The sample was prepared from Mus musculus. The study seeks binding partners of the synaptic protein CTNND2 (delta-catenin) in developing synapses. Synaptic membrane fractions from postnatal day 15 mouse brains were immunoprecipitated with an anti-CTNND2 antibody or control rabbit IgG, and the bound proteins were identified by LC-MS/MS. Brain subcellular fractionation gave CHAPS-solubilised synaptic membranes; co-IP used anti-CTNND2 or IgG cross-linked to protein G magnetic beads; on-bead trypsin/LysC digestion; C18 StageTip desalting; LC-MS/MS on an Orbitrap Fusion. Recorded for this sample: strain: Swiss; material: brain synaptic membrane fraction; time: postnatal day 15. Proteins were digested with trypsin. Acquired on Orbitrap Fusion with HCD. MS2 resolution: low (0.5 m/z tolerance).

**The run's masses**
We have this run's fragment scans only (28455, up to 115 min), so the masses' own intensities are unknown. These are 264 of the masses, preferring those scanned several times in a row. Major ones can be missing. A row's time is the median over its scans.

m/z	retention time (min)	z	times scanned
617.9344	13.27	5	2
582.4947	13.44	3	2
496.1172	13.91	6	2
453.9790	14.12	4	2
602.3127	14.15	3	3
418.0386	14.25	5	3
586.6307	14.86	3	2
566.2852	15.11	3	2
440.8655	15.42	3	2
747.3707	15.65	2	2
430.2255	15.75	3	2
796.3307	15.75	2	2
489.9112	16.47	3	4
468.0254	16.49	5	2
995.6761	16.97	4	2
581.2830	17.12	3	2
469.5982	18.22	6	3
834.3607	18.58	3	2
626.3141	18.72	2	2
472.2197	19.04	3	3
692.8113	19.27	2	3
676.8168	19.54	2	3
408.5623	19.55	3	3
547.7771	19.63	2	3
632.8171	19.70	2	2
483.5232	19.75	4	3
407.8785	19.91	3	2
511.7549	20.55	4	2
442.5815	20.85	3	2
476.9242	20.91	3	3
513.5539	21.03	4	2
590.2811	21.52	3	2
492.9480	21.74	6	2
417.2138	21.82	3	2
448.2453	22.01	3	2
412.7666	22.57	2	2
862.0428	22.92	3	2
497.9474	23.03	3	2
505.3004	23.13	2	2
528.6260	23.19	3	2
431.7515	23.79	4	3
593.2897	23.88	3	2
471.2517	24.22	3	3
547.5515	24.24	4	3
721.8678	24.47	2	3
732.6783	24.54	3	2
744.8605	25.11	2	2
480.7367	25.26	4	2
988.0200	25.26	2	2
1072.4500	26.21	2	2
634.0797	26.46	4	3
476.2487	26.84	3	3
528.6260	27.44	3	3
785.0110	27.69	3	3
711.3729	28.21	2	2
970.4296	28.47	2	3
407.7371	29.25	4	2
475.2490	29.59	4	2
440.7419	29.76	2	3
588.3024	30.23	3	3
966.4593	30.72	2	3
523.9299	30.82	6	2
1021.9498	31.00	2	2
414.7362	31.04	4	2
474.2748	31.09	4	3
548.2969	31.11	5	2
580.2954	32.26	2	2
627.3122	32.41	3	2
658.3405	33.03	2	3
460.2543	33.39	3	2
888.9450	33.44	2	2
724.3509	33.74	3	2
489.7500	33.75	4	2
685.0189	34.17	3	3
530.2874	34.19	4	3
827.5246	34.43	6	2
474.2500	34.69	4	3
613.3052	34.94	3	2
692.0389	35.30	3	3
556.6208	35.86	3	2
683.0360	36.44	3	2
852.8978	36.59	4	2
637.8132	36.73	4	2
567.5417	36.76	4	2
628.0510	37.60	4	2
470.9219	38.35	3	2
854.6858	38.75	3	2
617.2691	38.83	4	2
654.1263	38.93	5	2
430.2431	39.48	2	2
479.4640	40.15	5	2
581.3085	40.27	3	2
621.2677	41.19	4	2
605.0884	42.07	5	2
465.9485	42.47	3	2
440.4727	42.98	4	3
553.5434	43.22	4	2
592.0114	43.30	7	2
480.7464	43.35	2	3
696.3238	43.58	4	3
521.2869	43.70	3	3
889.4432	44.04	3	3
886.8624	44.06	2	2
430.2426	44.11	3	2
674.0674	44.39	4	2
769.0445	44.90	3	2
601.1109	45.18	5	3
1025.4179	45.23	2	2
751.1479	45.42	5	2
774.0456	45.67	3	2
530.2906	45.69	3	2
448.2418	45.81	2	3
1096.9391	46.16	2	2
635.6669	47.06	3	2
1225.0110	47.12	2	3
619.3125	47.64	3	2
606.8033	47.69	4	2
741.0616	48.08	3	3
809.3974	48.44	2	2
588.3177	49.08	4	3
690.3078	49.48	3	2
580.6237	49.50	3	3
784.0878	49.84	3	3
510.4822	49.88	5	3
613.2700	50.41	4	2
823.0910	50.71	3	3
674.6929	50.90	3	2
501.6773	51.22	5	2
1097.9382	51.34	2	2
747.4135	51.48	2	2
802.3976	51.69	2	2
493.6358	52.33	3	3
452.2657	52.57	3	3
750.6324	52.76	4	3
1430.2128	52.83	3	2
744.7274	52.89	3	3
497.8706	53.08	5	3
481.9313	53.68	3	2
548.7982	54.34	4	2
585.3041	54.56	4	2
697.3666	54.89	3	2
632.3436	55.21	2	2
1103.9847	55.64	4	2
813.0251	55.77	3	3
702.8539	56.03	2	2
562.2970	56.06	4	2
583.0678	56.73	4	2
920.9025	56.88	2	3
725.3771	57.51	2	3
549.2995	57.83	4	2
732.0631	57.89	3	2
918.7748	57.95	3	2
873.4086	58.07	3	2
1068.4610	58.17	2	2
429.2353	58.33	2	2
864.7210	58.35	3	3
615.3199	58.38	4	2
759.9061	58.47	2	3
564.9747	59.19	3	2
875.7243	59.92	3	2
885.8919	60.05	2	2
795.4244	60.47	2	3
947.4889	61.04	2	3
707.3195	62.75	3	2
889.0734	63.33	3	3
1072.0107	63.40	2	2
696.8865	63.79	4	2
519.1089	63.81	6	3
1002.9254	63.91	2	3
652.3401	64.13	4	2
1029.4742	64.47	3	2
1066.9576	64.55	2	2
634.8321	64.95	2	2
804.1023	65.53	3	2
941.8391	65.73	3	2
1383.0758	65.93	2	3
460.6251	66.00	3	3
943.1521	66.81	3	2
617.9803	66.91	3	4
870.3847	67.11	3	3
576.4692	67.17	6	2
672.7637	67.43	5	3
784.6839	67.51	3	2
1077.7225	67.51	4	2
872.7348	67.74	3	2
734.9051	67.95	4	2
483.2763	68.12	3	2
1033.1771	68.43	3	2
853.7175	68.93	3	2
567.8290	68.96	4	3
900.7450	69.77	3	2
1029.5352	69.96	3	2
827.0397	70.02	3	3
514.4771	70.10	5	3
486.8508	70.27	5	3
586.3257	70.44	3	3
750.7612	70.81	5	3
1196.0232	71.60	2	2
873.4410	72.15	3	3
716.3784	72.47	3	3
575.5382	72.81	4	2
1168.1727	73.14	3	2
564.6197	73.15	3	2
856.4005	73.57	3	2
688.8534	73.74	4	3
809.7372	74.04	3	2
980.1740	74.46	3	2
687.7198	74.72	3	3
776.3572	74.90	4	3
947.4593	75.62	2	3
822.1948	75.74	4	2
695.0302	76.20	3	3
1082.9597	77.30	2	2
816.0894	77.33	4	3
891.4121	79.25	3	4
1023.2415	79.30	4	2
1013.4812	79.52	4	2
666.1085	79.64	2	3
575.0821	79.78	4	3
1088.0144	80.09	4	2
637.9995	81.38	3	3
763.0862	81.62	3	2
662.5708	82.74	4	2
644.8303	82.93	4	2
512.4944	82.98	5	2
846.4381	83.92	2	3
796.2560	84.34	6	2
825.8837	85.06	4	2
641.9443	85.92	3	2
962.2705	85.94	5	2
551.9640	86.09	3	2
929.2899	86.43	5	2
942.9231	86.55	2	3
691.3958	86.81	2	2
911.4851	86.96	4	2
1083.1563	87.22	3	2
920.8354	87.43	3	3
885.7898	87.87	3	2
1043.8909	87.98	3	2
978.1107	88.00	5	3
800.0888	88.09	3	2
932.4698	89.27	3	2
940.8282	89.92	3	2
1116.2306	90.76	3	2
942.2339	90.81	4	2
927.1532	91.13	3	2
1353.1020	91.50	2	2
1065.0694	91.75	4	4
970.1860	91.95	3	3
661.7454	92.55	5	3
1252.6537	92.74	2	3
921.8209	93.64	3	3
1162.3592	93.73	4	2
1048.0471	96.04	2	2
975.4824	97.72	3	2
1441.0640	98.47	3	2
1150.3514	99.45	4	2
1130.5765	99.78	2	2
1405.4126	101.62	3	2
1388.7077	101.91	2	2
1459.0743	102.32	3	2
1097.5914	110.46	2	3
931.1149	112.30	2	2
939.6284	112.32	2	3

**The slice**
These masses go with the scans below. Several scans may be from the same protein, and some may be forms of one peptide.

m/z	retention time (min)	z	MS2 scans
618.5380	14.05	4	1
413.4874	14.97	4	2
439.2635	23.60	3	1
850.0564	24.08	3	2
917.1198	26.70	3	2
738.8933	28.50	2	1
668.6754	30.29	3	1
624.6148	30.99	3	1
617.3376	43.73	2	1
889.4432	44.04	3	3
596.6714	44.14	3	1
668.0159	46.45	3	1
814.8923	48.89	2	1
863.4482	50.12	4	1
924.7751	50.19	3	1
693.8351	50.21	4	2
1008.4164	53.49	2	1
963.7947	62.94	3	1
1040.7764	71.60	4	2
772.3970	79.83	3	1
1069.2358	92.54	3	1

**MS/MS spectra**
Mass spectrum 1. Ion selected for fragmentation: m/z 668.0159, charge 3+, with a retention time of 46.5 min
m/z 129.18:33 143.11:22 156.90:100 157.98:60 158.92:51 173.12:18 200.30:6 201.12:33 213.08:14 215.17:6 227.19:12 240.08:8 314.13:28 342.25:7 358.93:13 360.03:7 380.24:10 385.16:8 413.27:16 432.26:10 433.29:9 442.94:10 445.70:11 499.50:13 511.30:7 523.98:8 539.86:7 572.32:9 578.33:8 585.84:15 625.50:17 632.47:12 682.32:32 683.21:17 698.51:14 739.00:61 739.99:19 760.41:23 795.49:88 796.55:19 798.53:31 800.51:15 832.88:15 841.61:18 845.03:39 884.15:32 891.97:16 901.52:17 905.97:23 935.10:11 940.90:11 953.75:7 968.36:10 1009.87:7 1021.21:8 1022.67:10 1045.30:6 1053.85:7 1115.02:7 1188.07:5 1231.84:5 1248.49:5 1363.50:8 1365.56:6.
First choice: AELVLIDEDDEKSLREK
Match confidence: 0.99
Protein: Isoform 7 of PALM2-AKAP2 fusion protein (Pakap, O54931-7)
Fragment ions: 129.18 is y1-H2O+ | 173.12 is a2+ | 201.12 is b2+ | 314.13 is b3+ | 385.16 is a4+ | 413.27 is b4+ | 432.26 is y3+ | 632.47 is y5+ | 682.32 is y11++ | 739.00 is y12++ | 760.41 is y6+ | 795.49 is y13++ | 845.03 is y14++ | 901.52 is y15++ | 1248.49 is y10+ | 1363.50 is y11+

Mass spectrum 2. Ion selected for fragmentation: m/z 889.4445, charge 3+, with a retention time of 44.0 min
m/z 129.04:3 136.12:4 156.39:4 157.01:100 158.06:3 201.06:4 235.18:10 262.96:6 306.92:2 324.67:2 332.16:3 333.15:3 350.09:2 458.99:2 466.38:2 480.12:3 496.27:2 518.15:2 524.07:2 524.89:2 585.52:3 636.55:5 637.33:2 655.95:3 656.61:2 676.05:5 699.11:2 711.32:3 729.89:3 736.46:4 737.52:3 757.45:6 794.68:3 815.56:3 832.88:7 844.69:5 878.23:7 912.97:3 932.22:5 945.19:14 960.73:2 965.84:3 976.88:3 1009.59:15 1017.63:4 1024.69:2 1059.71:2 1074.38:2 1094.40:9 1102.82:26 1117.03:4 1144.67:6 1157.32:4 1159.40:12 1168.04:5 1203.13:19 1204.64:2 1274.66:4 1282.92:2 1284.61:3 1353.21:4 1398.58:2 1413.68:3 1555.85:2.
First choice: VYSLGEENSTNNSTGQSRAVIAAAAR
Match confidence: 0.90
Protein: Vang-like protein 2 (Vangl2, Q91ZD4)
Fragment ions: 136.12 is Y immonium | 157.01 is y1-H2O+ | 235.18 is a2+ | 262.96 is b2+ | 332.16 is b3-H2O+ | 350.09 is b3+ | 636.55 is y13++ | 844.69 is y17++ | 945.19 is y19++ | 1009.59 is y20++ | 1094.40 is y22-NH3++ | 1102.82 is y22++ | 1159.40 is y23++

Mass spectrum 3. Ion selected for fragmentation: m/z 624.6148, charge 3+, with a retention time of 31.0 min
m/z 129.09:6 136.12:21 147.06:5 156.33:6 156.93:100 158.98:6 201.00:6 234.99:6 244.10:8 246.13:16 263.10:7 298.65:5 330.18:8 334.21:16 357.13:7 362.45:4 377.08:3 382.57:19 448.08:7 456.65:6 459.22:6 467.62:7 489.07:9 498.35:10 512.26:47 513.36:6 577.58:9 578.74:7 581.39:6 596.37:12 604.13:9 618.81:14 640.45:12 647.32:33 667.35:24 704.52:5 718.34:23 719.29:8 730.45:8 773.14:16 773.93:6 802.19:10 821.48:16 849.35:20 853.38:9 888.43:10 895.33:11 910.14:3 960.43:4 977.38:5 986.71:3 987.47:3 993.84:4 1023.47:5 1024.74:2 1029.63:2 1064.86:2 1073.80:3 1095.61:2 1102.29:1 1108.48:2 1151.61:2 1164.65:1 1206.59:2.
First choice: (+42.01)-MRHEAPMQMASAQDAR
Match confidence: 0.99
Protein: Ras-related protein Rab-3C (Rab3c, P62823)
Fragment ions: 246.13 is y2+ | 298.65 is b4++ | 330.18 is b2+ | 334.21 is b5++ | 382.57 is b6++ | 489.07 is y9++ or y4+ | 512.26 is b8++ | 577.58 is b9++ | 596.37 is b4+ | 618.81 is precursor-H2O+++ | 647.32 is y6+ | 667.35 is b5+ | 718.34 is y7+ | 719.29 is y7+ 13C | 849.35 is y8+ or b15++ | 895.33 is b7+ | 960.43 is y9-NH3+ | 977.38 is y9+ | 1023.47 is b8+ | 1108.48 is y10+

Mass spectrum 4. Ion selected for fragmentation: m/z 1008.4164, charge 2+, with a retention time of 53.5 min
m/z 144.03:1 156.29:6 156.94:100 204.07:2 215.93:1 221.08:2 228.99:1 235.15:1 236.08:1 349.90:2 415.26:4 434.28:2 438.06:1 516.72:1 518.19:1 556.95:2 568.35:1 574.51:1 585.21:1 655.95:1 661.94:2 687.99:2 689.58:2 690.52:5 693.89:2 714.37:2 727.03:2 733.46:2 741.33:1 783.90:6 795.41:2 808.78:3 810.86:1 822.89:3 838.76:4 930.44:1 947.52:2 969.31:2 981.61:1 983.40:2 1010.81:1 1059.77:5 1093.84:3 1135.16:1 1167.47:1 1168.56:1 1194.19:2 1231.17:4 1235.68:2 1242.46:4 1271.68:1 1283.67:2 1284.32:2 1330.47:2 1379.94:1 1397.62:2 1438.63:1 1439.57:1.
First choice: unknown

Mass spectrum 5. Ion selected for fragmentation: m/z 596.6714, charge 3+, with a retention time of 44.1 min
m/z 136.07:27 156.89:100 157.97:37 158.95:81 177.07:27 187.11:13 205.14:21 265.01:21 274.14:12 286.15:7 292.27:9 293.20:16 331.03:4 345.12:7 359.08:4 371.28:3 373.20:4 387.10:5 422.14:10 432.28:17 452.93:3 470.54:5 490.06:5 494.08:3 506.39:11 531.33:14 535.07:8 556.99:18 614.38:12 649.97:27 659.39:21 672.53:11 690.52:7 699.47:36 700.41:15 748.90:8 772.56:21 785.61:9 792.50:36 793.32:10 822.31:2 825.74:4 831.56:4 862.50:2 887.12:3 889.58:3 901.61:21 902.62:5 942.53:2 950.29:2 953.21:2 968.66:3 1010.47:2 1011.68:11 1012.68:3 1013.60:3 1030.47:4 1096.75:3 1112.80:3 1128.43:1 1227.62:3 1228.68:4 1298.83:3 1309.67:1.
First choice: GFSVVADTPELQRIKK
Match confidence: 0.99
Protein: LIM and SH3 domain protein 1 (Lasp1, Q61792)
Fragment ions: 177.07 is a2+ | 187.11 is b2-H2O+ | 205.14 is b2+ | 274.14 is b3-H2O+ | 292.27 is b3+ | 371.28 is y3-NH3+ | 373.20 is b4-H2O+ | 506.39 is y8++ | 556.99 is y9++ | 614.38 is y10++ | 649.97 is y11++ | 672.53 is y5+ | 690.52 is y12-H2O++ | 699.47 is y12++ | 785.61 is y6+ | 792.50 is y14++ | 1011.68 is y8+ | 1012.68 is y8+ 13C | 1112.80 is y9+ | 1298.83 is y11+

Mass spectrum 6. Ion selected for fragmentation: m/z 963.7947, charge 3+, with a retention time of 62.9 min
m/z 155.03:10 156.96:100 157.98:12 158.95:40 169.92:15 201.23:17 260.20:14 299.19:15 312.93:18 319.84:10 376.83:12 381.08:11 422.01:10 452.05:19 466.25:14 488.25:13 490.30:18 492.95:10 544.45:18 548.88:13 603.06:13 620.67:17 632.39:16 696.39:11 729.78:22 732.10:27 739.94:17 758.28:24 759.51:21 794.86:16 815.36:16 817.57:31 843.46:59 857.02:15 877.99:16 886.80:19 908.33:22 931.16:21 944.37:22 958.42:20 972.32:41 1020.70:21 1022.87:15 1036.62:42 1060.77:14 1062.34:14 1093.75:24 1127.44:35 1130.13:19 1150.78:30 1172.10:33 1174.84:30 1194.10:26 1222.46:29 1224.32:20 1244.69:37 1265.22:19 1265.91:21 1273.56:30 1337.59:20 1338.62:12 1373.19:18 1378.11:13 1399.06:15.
First choice: GSAEGTSDLEQEGLGEIEPTEIRGSTAR
Match confidence: 0.99
Protein: PHD and RING finger domain-containing protein 1 (Phrf1, A6H619)
Fragment ions: 156.96 is y1-H2O+ | 544.45 is y10++ | 758.28 is y14++ | 815.36 is y15++ | 843.46 is y16++ | 908.33 is y17++ | 972.32 is y18++ | 1036.62 is y19++ | 1150.78 is y21++ | 1194.10 is y22++ | 1244.69 is y23++ | 1273.56 is y24++ | 1337.59 is y25++ | 1373.19 is y26++

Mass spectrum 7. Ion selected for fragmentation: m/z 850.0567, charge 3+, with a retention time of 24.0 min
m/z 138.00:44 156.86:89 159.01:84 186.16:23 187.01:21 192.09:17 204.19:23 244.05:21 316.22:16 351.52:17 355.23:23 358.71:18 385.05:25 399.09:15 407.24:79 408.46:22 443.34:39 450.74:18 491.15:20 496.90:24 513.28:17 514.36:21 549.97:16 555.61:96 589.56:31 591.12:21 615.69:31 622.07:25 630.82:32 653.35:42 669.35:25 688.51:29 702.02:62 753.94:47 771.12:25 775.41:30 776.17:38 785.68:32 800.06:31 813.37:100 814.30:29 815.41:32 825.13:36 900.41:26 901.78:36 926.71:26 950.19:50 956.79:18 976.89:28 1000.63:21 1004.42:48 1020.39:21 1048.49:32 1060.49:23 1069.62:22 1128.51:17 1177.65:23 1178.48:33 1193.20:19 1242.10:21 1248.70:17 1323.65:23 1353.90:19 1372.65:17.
First choice: TGQRAQENYEGGEEVSPPQTKDQ
Match confidence: 0.99
Protein: a variant or close relative of Ubiquitin carboxyl-terminal hydrolase 9X (Usp9x, P70398)
Fragment ions: 159.01 is b2+ | 244.05 is y2-H2O+ | 358.71 is y6++ | 407.24 is y7++ | 443.34 is b4+ or b8++ | 450.74 is y8++ | 491.15 is y4+ | 514.36 is b5+ | 589.56 is b10++ | 702.02 is b13-H2O++ | 775.41 is b14++ | 813.37 is y7+ | 814.30 is y7+ 13C | 825.13 is b15++ | 900.41 is y8+ | 1020.39 is a9+ or b19-H2O++ | 1048.49 is b9+ | 1128.51 is y10+ | 1177.65 is b10+

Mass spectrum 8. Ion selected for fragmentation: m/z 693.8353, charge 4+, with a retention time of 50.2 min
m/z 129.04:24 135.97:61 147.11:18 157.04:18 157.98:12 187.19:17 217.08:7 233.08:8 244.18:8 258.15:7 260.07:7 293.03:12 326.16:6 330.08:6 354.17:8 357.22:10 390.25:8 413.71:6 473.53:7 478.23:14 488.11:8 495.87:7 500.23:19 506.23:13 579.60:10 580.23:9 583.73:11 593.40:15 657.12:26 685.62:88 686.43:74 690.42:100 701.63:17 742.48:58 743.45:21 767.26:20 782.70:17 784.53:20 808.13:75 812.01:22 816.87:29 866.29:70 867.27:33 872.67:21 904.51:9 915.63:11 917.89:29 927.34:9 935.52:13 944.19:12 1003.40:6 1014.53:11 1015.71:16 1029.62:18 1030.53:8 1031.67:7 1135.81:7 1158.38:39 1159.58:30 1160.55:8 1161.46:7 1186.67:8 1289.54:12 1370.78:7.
First choice: RTGYESGDYEMLGEGLGVKETPQQK
Match confidence: 0.99
Protein: Dynactin subunit 2 (Dctn2, Q99KJ8)
Fragment ions: 129.04 is a1+ or y1-H2O+ | 135.97 is Y immonium | 147.11 is y1+ | 478.23 is b4+ | 500.23 is y4+ | 579.60 is b10++ | 657.12 is y12++ | 685.62 is y13++ | 701.63 is b12++ | 742.48 is y14++ | 808.13 is y15++ | 866.29 is b8+ | 867.27 is b8+ 13C | 872.67 is y16++ or y24+++ | 1014.53 is y9+ | 1158.38 is b10+ | 1159.58 is b10+ 13C | 1289.54 is b11+ | 1370.78 is y13+

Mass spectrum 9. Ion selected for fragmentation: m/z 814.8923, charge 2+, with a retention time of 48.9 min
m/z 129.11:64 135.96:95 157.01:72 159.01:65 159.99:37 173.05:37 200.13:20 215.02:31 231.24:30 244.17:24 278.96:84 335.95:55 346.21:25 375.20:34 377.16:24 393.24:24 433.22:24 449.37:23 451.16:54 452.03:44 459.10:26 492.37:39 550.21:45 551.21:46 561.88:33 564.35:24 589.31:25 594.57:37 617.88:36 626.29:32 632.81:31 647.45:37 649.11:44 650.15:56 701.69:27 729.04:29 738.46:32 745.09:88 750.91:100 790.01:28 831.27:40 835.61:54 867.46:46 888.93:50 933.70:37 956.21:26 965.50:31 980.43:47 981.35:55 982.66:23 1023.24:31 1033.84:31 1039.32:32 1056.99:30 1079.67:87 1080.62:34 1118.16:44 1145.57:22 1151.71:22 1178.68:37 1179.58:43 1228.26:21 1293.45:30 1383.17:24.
First choice: GDYDVVINDYEKAK
Match confidence: 0.99
Protein: Exocyst complex component 2 (Exoc2, Q9D4H1)
Fragment ions: 129.11 is y1-H2O+ | 135.96 is Y immonium | 173.05 is b2+ | 200.13 is y2-H2O+ | 335.95 is b3+ | 346.21 is y3+ | 433.22 is b4-H2O+ | 451.16 is b4+ | 550.21 is b5+ | 647.45 is y11++ | 649.11 is b6+ | 729.04 is y12++ | 867.46 is y7+ | 980.43 is y8+ | 1079.67 is y9+ | 1080.62 is y9+ 13C | 1178.68 is y10+ | 1293.45 is y11+

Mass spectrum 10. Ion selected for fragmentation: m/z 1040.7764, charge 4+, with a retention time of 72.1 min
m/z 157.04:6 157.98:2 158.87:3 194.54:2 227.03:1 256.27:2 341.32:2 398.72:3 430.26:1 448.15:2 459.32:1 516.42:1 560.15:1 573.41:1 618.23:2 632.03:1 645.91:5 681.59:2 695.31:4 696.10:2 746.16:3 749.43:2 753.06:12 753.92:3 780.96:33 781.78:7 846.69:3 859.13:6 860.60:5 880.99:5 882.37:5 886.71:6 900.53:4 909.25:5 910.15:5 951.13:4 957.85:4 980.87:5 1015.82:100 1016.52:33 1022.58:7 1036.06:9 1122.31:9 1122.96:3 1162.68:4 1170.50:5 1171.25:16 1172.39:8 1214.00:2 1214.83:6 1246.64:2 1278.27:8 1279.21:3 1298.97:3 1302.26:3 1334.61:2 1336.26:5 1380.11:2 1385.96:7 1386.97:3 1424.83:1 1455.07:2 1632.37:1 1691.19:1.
First choice: DSGGAAVAEQVLSIM(+15.99)EIILDESNAEPLSEDKGNLLLTGDK via the M+2 peak
Match confidence: 0.45
Protein: E3 ubiquitin-protein ligase UBR4 (Ubr4, A2AN08), if the peptide is right
Fragment ions: 695.31 is y13++ | 780.96 is y22-H2O+++ | 900.53 is y17++ | 1036.06 is precursor-H2O++++

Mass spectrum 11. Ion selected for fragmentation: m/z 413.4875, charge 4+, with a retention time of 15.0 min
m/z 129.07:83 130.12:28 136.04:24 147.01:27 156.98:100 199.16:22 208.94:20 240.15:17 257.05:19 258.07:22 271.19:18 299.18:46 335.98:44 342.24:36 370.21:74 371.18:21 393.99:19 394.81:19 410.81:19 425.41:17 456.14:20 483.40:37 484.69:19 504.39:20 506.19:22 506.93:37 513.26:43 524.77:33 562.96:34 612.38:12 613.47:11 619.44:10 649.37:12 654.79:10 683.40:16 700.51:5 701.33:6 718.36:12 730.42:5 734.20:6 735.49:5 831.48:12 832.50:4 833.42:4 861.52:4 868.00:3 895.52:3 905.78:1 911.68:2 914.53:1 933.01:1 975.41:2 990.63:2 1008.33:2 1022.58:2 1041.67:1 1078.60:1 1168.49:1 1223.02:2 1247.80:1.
First choice: RAAALEAHLDVTKQK
Match confidence: 0.99
Protein: Nuclear speckle splicing regulatory protein 1 (Nsrp1, Q5NCR9)
Fragment ions: 129.07 is a1+ or y1-H2O+ | 147.01 is y1+ | 257.05 is y2-H2O+ | 258.07 is y2-NH3+ | 271.19 is a3+ | 299.18 is b3+ | 342.24 is b7++ | 370.21 is b4+ | 371.18 is b4+ 13C | 410.81 is b8++ | 483.40 is b5+ | 484.69 is y8++ | 504.39 is y4+ | 524.77 is b10++ | 612.38 is b6+ | 683.40 is b7+ | 700.51 is y6-H2O+ | 701.33 is y6-NH3+ | 718.36 is y6+ | 831.48 is y7+ | 832.50 is y7+ 13C | 1022.58 is y9-NH3+ | 1168.49 is y10+

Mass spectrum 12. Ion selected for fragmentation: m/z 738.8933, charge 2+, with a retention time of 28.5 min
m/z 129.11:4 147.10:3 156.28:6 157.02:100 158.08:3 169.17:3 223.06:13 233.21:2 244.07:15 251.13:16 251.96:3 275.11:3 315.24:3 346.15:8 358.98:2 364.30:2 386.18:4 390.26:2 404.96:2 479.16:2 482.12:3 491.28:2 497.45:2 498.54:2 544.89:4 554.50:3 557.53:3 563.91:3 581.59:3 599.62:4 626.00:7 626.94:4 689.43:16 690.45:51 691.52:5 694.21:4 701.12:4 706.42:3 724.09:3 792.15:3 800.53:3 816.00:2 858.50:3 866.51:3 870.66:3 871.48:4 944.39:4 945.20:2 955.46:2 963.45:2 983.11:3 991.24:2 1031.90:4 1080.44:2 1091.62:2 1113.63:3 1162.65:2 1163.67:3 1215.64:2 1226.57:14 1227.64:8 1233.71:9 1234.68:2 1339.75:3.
First choice: HLLNQAVGEEAAPK
Match confidence: 0.99
Protein: Nuclear speckle splicing regulatory protein 1 (Nsrp1, Q5NCR9)
Fragment ions: 129.11 is y1-H2O+ | 147.10 is y1+ | 223.06 is a2+ | 233.21 is b2-H2O+ | 244.07 is y2+ | 251.13 is b2+ | 315.24 is y3+ | 346.15 is b3-H2O+ | 364.30 is b3+ | 386.18 is y4+ | 871.48 is y9+ | 944.39 is b9-H2O+ | 945.20 is b9-H2O+ 13C | 1091.62 is b10+ | 1113.63 is y11+ | 1162.65 is b11+ | 1215.64 is b12-H2O+ | 1226.57 is y12+ | 1227.64 is y12+ 13C | 1233.71 is b12+ | 1234.68 is b12+ 13C | 1339.75 is y13+

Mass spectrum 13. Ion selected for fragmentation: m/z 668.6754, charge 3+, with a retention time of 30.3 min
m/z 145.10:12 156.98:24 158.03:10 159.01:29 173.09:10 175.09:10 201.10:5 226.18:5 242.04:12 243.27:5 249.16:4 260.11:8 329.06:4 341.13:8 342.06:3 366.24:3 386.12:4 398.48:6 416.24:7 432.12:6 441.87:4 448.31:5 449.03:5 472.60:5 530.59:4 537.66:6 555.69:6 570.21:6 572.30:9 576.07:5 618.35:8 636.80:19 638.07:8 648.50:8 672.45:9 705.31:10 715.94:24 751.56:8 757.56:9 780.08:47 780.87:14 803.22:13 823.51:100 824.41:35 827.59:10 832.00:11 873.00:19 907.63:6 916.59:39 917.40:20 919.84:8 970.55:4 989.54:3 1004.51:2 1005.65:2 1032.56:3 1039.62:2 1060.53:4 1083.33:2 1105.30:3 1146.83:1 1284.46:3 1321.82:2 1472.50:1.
First choice: TASVSGASAEASGEQVRLQR
Match confidence: 0.99
Protein: Centrosomal protein of 170 kDa protein B (Cep170b, Q80U49)
Fragment ions: 145.10 is a2+ | 156.98 is y1-H2O+ | 173.09 is b2+ | 175.09 is y1+ | 242.04 is b3-H2O+ | 260.11 is b3+ | 341.13 is b4-H2O+ | 416.24 is y3+ | 572.30 is y4+ | 636.80 is y11++ | 672.45 is y12++ | 715.94 is y13++ | 751.56 is y14++ | 780.08 is y15++ | 823.51 is y16++ | 873.00 is y17++ | 916.59 is y18++

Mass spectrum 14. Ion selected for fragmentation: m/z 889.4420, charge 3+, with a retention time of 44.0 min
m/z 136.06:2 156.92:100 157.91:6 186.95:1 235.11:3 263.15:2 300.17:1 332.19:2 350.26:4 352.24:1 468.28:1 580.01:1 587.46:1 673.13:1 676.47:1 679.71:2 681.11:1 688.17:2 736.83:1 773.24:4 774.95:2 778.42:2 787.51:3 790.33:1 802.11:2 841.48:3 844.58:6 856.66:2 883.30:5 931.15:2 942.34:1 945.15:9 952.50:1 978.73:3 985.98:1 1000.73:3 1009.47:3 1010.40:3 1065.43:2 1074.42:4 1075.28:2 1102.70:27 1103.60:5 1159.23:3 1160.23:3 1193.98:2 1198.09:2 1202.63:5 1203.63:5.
Same precursor as scan 2 and at about the same time. Shared peaks include that scan's b3+, y17++, y19++, y20++, y22++ and y23++.
First choice: VYSLGEENSTNNSTGQSRAVIAAAAR
Match confidence: 0.90
Protein: Vang-like protein 2 (Vangl2, Q91ZD4)
Fragment ions: 136.06 is Y immonium | 156.92 is y1-H2O+ | 235.11 is a2+ | 332.19 is b3-H2O+ | 350.26 is b3+ | 773.24 is y23+++ | 841.48 is b16++ | 844.58 is y17++ | 945.15 is y19++ | 1000.73 is y20-H2O++ | 1009.47 is y20++ | 1074.42 is y21++ | 1102.70 is y22++ | 1159.23 is y23++

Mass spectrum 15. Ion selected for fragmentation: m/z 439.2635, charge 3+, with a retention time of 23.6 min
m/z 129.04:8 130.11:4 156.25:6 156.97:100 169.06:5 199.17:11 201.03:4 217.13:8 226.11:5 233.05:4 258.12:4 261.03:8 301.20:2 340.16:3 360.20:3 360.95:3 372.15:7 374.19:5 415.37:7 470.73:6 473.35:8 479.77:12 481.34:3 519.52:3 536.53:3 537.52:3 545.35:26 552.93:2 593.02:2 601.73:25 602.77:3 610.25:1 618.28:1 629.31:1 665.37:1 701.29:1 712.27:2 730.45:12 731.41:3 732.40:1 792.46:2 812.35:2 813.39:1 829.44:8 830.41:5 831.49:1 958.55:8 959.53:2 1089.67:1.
First choice: ILMEVEKVRAK
Match confidence: 0.99
Protein: Putative RNA-binding protein Luc7-like 1 (Luc7l, Q9CYI4)
Fragment ions: 129.04 is y1-H2O+ | 199.17 is a2+ | 301.20 is y5++ | 340.16 is b3-H2O+ | 374.19 is y3+ | 415.37 is y7++ | 470.73 is y8-H2O++ | 473.35 is y4+ | 479.77 is y8++ | 545.35 is y9++ | 593.02 is y10-H2O++ | 601.73 is y10++ | 730.45 is y6+ | 731.41 is y6+ 13C | 829.44 is y7+ | 830.41 is y7+ 13C | 958.55 is y8+ | 959.53 is y8+ 13C | 1089.67 is y9+

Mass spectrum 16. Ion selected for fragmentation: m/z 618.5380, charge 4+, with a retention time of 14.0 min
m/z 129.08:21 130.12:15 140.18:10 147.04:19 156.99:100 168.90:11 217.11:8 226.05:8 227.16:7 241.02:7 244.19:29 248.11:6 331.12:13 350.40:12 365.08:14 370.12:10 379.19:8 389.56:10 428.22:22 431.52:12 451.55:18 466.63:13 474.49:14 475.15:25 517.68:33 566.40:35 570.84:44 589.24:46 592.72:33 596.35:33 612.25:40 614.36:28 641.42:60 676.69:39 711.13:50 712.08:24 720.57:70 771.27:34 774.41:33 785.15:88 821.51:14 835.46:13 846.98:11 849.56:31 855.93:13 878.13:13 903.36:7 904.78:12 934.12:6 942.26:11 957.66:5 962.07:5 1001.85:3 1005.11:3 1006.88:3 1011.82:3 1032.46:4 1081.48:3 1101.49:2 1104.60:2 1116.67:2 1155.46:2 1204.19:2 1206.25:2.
First choice: TRWLHSGRGDDASEEGQNGSSPK
Match confidence: 0.99
Protein: Alpha-adducin (Add1, Q9QYC0)
Fragment ions: 129.08 is y1-H2O+ | 147.04 is y1+ | 226.05 is y2-H2O+ | 241.02 is b2-NH3+ | 244.19 is y2+ | 331.12 is y3+ | 428.22 is b11+++ | 475.15 is y5+ | 589.24 is y6+ | 614.36 is precursor-H2O++++ | 641.42 is b11++ | 676.69 is b12++ or y20+++ | 711.13 is y14++ | 720.57 is b13++ | 774.41 is y8+ | 785.15 is b14++ | 849.56 is b15++ | 878.13 is b16++ | 903.36 is y9+ | 942.26 is b17++ | 1032.46 is y10+

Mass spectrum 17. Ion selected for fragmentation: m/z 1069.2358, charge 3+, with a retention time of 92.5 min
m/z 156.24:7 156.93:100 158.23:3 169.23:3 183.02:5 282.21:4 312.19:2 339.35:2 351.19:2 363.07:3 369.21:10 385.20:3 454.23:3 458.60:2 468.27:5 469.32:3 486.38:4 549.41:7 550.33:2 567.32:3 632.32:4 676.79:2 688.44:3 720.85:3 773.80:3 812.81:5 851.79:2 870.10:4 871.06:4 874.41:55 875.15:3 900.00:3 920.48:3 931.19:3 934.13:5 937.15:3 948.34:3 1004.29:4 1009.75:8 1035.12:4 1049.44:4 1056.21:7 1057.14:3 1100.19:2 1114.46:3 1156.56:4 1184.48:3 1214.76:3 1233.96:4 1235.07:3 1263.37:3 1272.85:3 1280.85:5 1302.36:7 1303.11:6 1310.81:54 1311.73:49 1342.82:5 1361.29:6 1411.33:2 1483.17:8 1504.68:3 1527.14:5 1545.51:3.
First choice: unidentified

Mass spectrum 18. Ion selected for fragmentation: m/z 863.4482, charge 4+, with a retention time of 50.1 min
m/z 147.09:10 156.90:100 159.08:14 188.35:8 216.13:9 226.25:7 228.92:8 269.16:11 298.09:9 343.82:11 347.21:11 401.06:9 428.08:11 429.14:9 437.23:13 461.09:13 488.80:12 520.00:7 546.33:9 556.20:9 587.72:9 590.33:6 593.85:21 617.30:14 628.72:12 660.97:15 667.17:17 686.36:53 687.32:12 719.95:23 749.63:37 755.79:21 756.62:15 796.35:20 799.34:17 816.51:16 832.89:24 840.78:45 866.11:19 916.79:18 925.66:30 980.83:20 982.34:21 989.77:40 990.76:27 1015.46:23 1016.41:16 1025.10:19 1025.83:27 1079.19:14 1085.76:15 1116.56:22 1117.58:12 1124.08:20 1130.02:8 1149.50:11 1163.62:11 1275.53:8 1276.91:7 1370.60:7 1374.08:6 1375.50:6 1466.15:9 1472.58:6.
First choice: QSVKERLGPVPSATTEPAEAQSATSELPQNVTK
Match confidence: 0.90
Protein: RNA-binding protein 26 (Rbm26, Q6NZN0)
Fragment ions: 147.09 is y1+ | 216.13 is b2+ | 298.09 is b3-NH3+ | 343.82 is y6++ | 347.21 is y3+ | 461.09 is y4+ | 617.30 is b18+++ | 686.36 is y6+ | 687.32 is y6+ 13C | 799.34 is y7+ | 840.78 is b16++ | 989.77 is b19++ | 1015.46 is y9+ | 1016.41 is y9+ 13C | 1025.10 is b20++ | 1116.56 is y10+ | 1117.58 is y10+ 13C | 1163.62 is a11+ | 1276.91 is y25++ | 1374.08 is b27-H2O++

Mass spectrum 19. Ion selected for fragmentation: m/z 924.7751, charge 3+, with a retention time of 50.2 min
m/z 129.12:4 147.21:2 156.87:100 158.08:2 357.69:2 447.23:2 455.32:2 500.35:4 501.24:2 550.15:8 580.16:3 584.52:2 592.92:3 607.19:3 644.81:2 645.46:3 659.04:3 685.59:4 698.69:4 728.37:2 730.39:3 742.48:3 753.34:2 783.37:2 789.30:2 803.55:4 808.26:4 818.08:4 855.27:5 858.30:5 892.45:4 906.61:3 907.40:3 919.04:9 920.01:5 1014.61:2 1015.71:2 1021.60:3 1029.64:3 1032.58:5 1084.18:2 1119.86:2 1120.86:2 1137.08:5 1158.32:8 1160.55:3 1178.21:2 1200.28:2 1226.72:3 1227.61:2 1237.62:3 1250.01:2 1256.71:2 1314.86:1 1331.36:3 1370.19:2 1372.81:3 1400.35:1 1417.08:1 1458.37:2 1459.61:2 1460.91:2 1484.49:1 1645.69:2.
Same neutral mass as scan 8, in a different charge state and at about the same time. Recurring here: that scan's b10+, y4+ and y14++.
First choice: RTGYESGDYEMLGEGLGVKETPQQK
Match confidence: 0.99
Protein: Dynactin subunit 2 (Dctn2, Q99KJ8)
Fragment ions: 500.35 is y4+ | 501.24 is y4+ 13C | 592.92 is y11++ | 607.19 is b5+ | 645.46 is b11++ | 742.48 is y14++ | 858.30 is y7+ | 919.04 is precursor-H2O+++ | 1137.08 is b21++ | 1158.32 is b10+ | 1459.61 is b13+ | 1645.69 is b15+

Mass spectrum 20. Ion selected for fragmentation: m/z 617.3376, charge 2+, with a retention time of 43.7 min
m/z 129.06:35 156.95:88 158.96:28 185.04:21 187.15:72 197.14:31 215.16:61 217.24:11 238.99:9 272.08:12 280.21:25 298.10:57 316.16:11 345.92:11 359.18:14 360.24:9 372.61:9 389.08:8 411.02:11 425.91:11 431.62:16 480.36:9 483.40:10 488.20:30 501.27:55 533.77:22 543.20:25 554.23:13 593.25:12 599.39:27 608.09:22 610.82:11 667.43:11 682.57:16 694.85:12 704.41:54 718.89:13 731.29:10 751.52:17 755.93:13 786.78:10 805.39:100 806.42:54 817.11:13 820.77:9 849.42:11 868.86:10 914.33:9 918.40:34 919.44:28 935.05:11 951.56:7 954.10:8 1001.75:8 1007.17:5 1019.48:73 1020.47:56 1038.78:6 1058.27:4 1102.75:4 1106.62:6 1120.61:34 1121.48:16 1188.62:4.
First choice: ITTLTSEERAL
Match confidence: 0.99
Protein: Actin-associated protein FAM107A (Fam107a, Q78TU8)
Fragment ions: 185.04 is y2-H2O+ | 187.15 is a2+ | 197.14 is b2-H2O+ | 215.16 is b2+ | 298.10 is b3-H2O+ | 316.16 is b3+ | 359.18 is y3+ | 488.20 is y4+ | 599.39 is b6-H2O+ or y5-H2O+ | 704.41 is y6+ | 805.39 is y7+ | 806.42 is y7+ 13C | 918.40 is y8+ | 1019.48 is y9+ | 1020.47 is y9+ 13C | 1120.61 is y10+ | 1121.48 is y10+ 13C

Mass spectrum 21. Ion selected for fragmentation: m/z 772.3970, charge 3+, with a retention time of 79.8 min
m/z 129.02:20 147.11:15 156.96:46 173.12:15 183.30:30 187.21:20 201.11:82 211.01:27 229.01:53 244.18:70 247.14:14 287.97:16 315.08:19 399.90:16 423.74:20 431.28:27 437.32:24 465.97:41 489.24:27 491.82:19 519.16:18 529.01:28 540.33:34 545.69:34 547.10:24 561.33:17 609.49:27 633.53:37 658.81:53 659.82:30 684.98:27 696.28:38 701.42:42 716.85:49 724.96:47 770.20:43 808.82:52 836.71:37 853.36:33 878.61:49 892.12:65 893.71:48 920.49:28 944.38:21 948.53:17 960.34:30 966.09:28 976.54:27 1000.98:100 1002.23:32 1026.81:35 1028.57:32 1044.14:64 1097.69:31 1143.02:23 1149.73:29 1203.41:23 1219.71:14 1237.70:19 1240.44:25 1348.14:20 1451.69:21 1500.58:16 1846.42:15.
Relative to scan 12, the neutral mass is about 838.40 Da heavier. The peaks in common include scan 12's y1+, y2+ and y3+.
First choice: DLSGFYRHLLNQAVGEEAAPK
Match confidence: 0.90
Protein: Nuclear speckle splicing regulatory protein 1 (Nsrp1, Q5NCR9)
Fragment ions: 129.02 is y1-H2O+ | 147.11 is y1+ | 187.21 is b4++ | 201.11 is a2+ | 211.01 is b2-H2O+ | 229.01 is b2+ | 244.18 is y2+ | 287.97 is a3+ | 315.08 is y3+ | 658.81 is b11++ | 701.42 is y7+ | 836.71 is b15++ | 892.12 is b16-H2O++ | 948.53 is a8+ | 976.54 is b8+ | 1000.98 is b18++ or y18++ | 1044.14 is y19++

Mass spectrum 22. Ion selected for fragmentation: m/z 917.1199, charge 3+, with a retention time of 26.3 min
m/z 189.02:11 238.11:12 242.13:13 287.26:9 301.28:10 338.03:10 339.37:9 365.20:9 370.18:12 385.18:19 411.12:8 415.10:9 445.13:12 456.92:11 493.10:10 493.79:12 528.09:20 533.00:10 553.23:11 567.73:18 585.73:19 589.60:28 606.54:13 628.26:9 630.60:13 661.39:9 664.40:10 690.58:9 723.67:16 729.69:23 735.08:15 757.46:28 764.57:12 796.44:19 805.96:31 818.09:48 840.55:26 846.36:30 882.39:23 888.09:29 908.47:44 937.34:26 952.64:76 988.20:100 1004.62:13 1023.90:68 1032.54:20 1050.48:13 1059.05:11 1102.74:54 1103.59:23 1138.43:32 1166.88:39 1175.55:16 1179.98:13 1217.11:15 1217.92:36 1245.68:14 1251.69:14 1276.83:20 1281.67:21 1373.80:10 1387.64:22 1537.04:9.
First choice: STAGTGASAAAAGGGGSAAVTTSGGVGAGAGTRGK
Match confidence: 0.90
Protein: Arf-GAP with GTPase, ANK repeat and PH domain-containing protein 2 (Agap2, Q3UHD9)
Fragment ions: 189.02 is b2+ | 589.60 is y6+ | 757.46 is b10-H2O+ or y9-NH3+ | 846.36 is b11+ | 882.39 is b23++ or y34-H2O+++ | 952.64 is y24++ | 988.20 is y25++ | 1023.90 is y26++ | 1059.05 is y27++ | 1102.74 is y28++ | 1138.43 is y29++ | 1166.88 is y30++ | 1175.55 is y14+ | 1217.11 is y31++ | 1245.68 is y32++ | 1276.83 is y15+

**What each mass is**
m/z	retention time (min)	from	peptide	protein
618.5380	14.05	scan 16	TRWLHSGRGDDASEEGQNGSSPK	Add1
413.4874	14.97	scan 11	RAAALEAHLDVTKQK	Nsrp1
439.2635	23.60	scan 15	ILMEVEKVRAK	Luc7l
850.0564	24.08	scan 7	TGQRAQENYEGGEEVSPPQTKDQ	a variant or close relative of Usp9x
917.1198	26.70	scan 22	STAGTGASAAAAGGGGSAAVTTSGGVGAGAGTRGK	Agap2
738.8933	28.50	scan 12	HLLNQAVGEEAAPK	Nsrp1
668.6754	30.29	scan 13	TASVSGASAEASGEQVRLQR	Cep170b
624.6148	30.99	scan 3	(+42.01)-MRHEAPMQMASAQDAR	Rab3c
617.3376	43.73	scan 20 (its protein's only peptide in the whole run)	ITTLTSEERAL	Fam107a (rests on one peptide)
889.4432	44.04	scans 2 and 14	VYSLGEENSTNNSTGQSRAVIAAAAR	Vangl2
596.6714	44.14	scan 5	GFSVVADTPELQRIKK	Lasp1
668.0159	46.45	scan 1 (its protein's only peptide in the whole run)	AELVLIDEDDEKSLREK	Pakap (rests on one peptide)
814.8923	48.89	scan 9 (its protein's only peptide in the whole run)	GDYDVVINDYEKAK	Exoc2 (rests on one peptide)
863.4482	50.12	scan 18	QSVKERLGPVPSATTEPAEAQSATSELPQNVTK	Rbm26
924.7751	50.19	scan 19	RTGYESGDYEMLGEGLGVKETPQQK	Dctn2
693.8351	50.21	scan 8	RTGYESGDYEMLGEGLGVKETPQQK	Dctn2
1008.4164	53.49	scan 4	no label	-
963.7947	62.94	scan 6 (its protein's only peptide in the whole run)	GSAEGTSDLEQEGLGEIEPTEIRGSTAR	Phrf1 (rests on one peptide)
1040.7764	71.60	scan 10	DSGGAAVAEQVLSIM(+15.99)EIILDESNAEPLSEDKGNLLLTGDK via the M+2 peak (only a guess)	Ubr4, if the peptide is right
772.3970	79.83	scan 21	DLSGFYRHLLNQAVGEEAAPK	Nsrp1
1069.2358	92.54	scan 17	no label	-

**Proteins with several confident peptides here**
- Scans 11, 12 and 21: 3 peptides of Nuclear speckle splicing regulatory protein 1 (Nsrp1, Q5NCR9). These scans cover residues 163-198 of its 542 residues.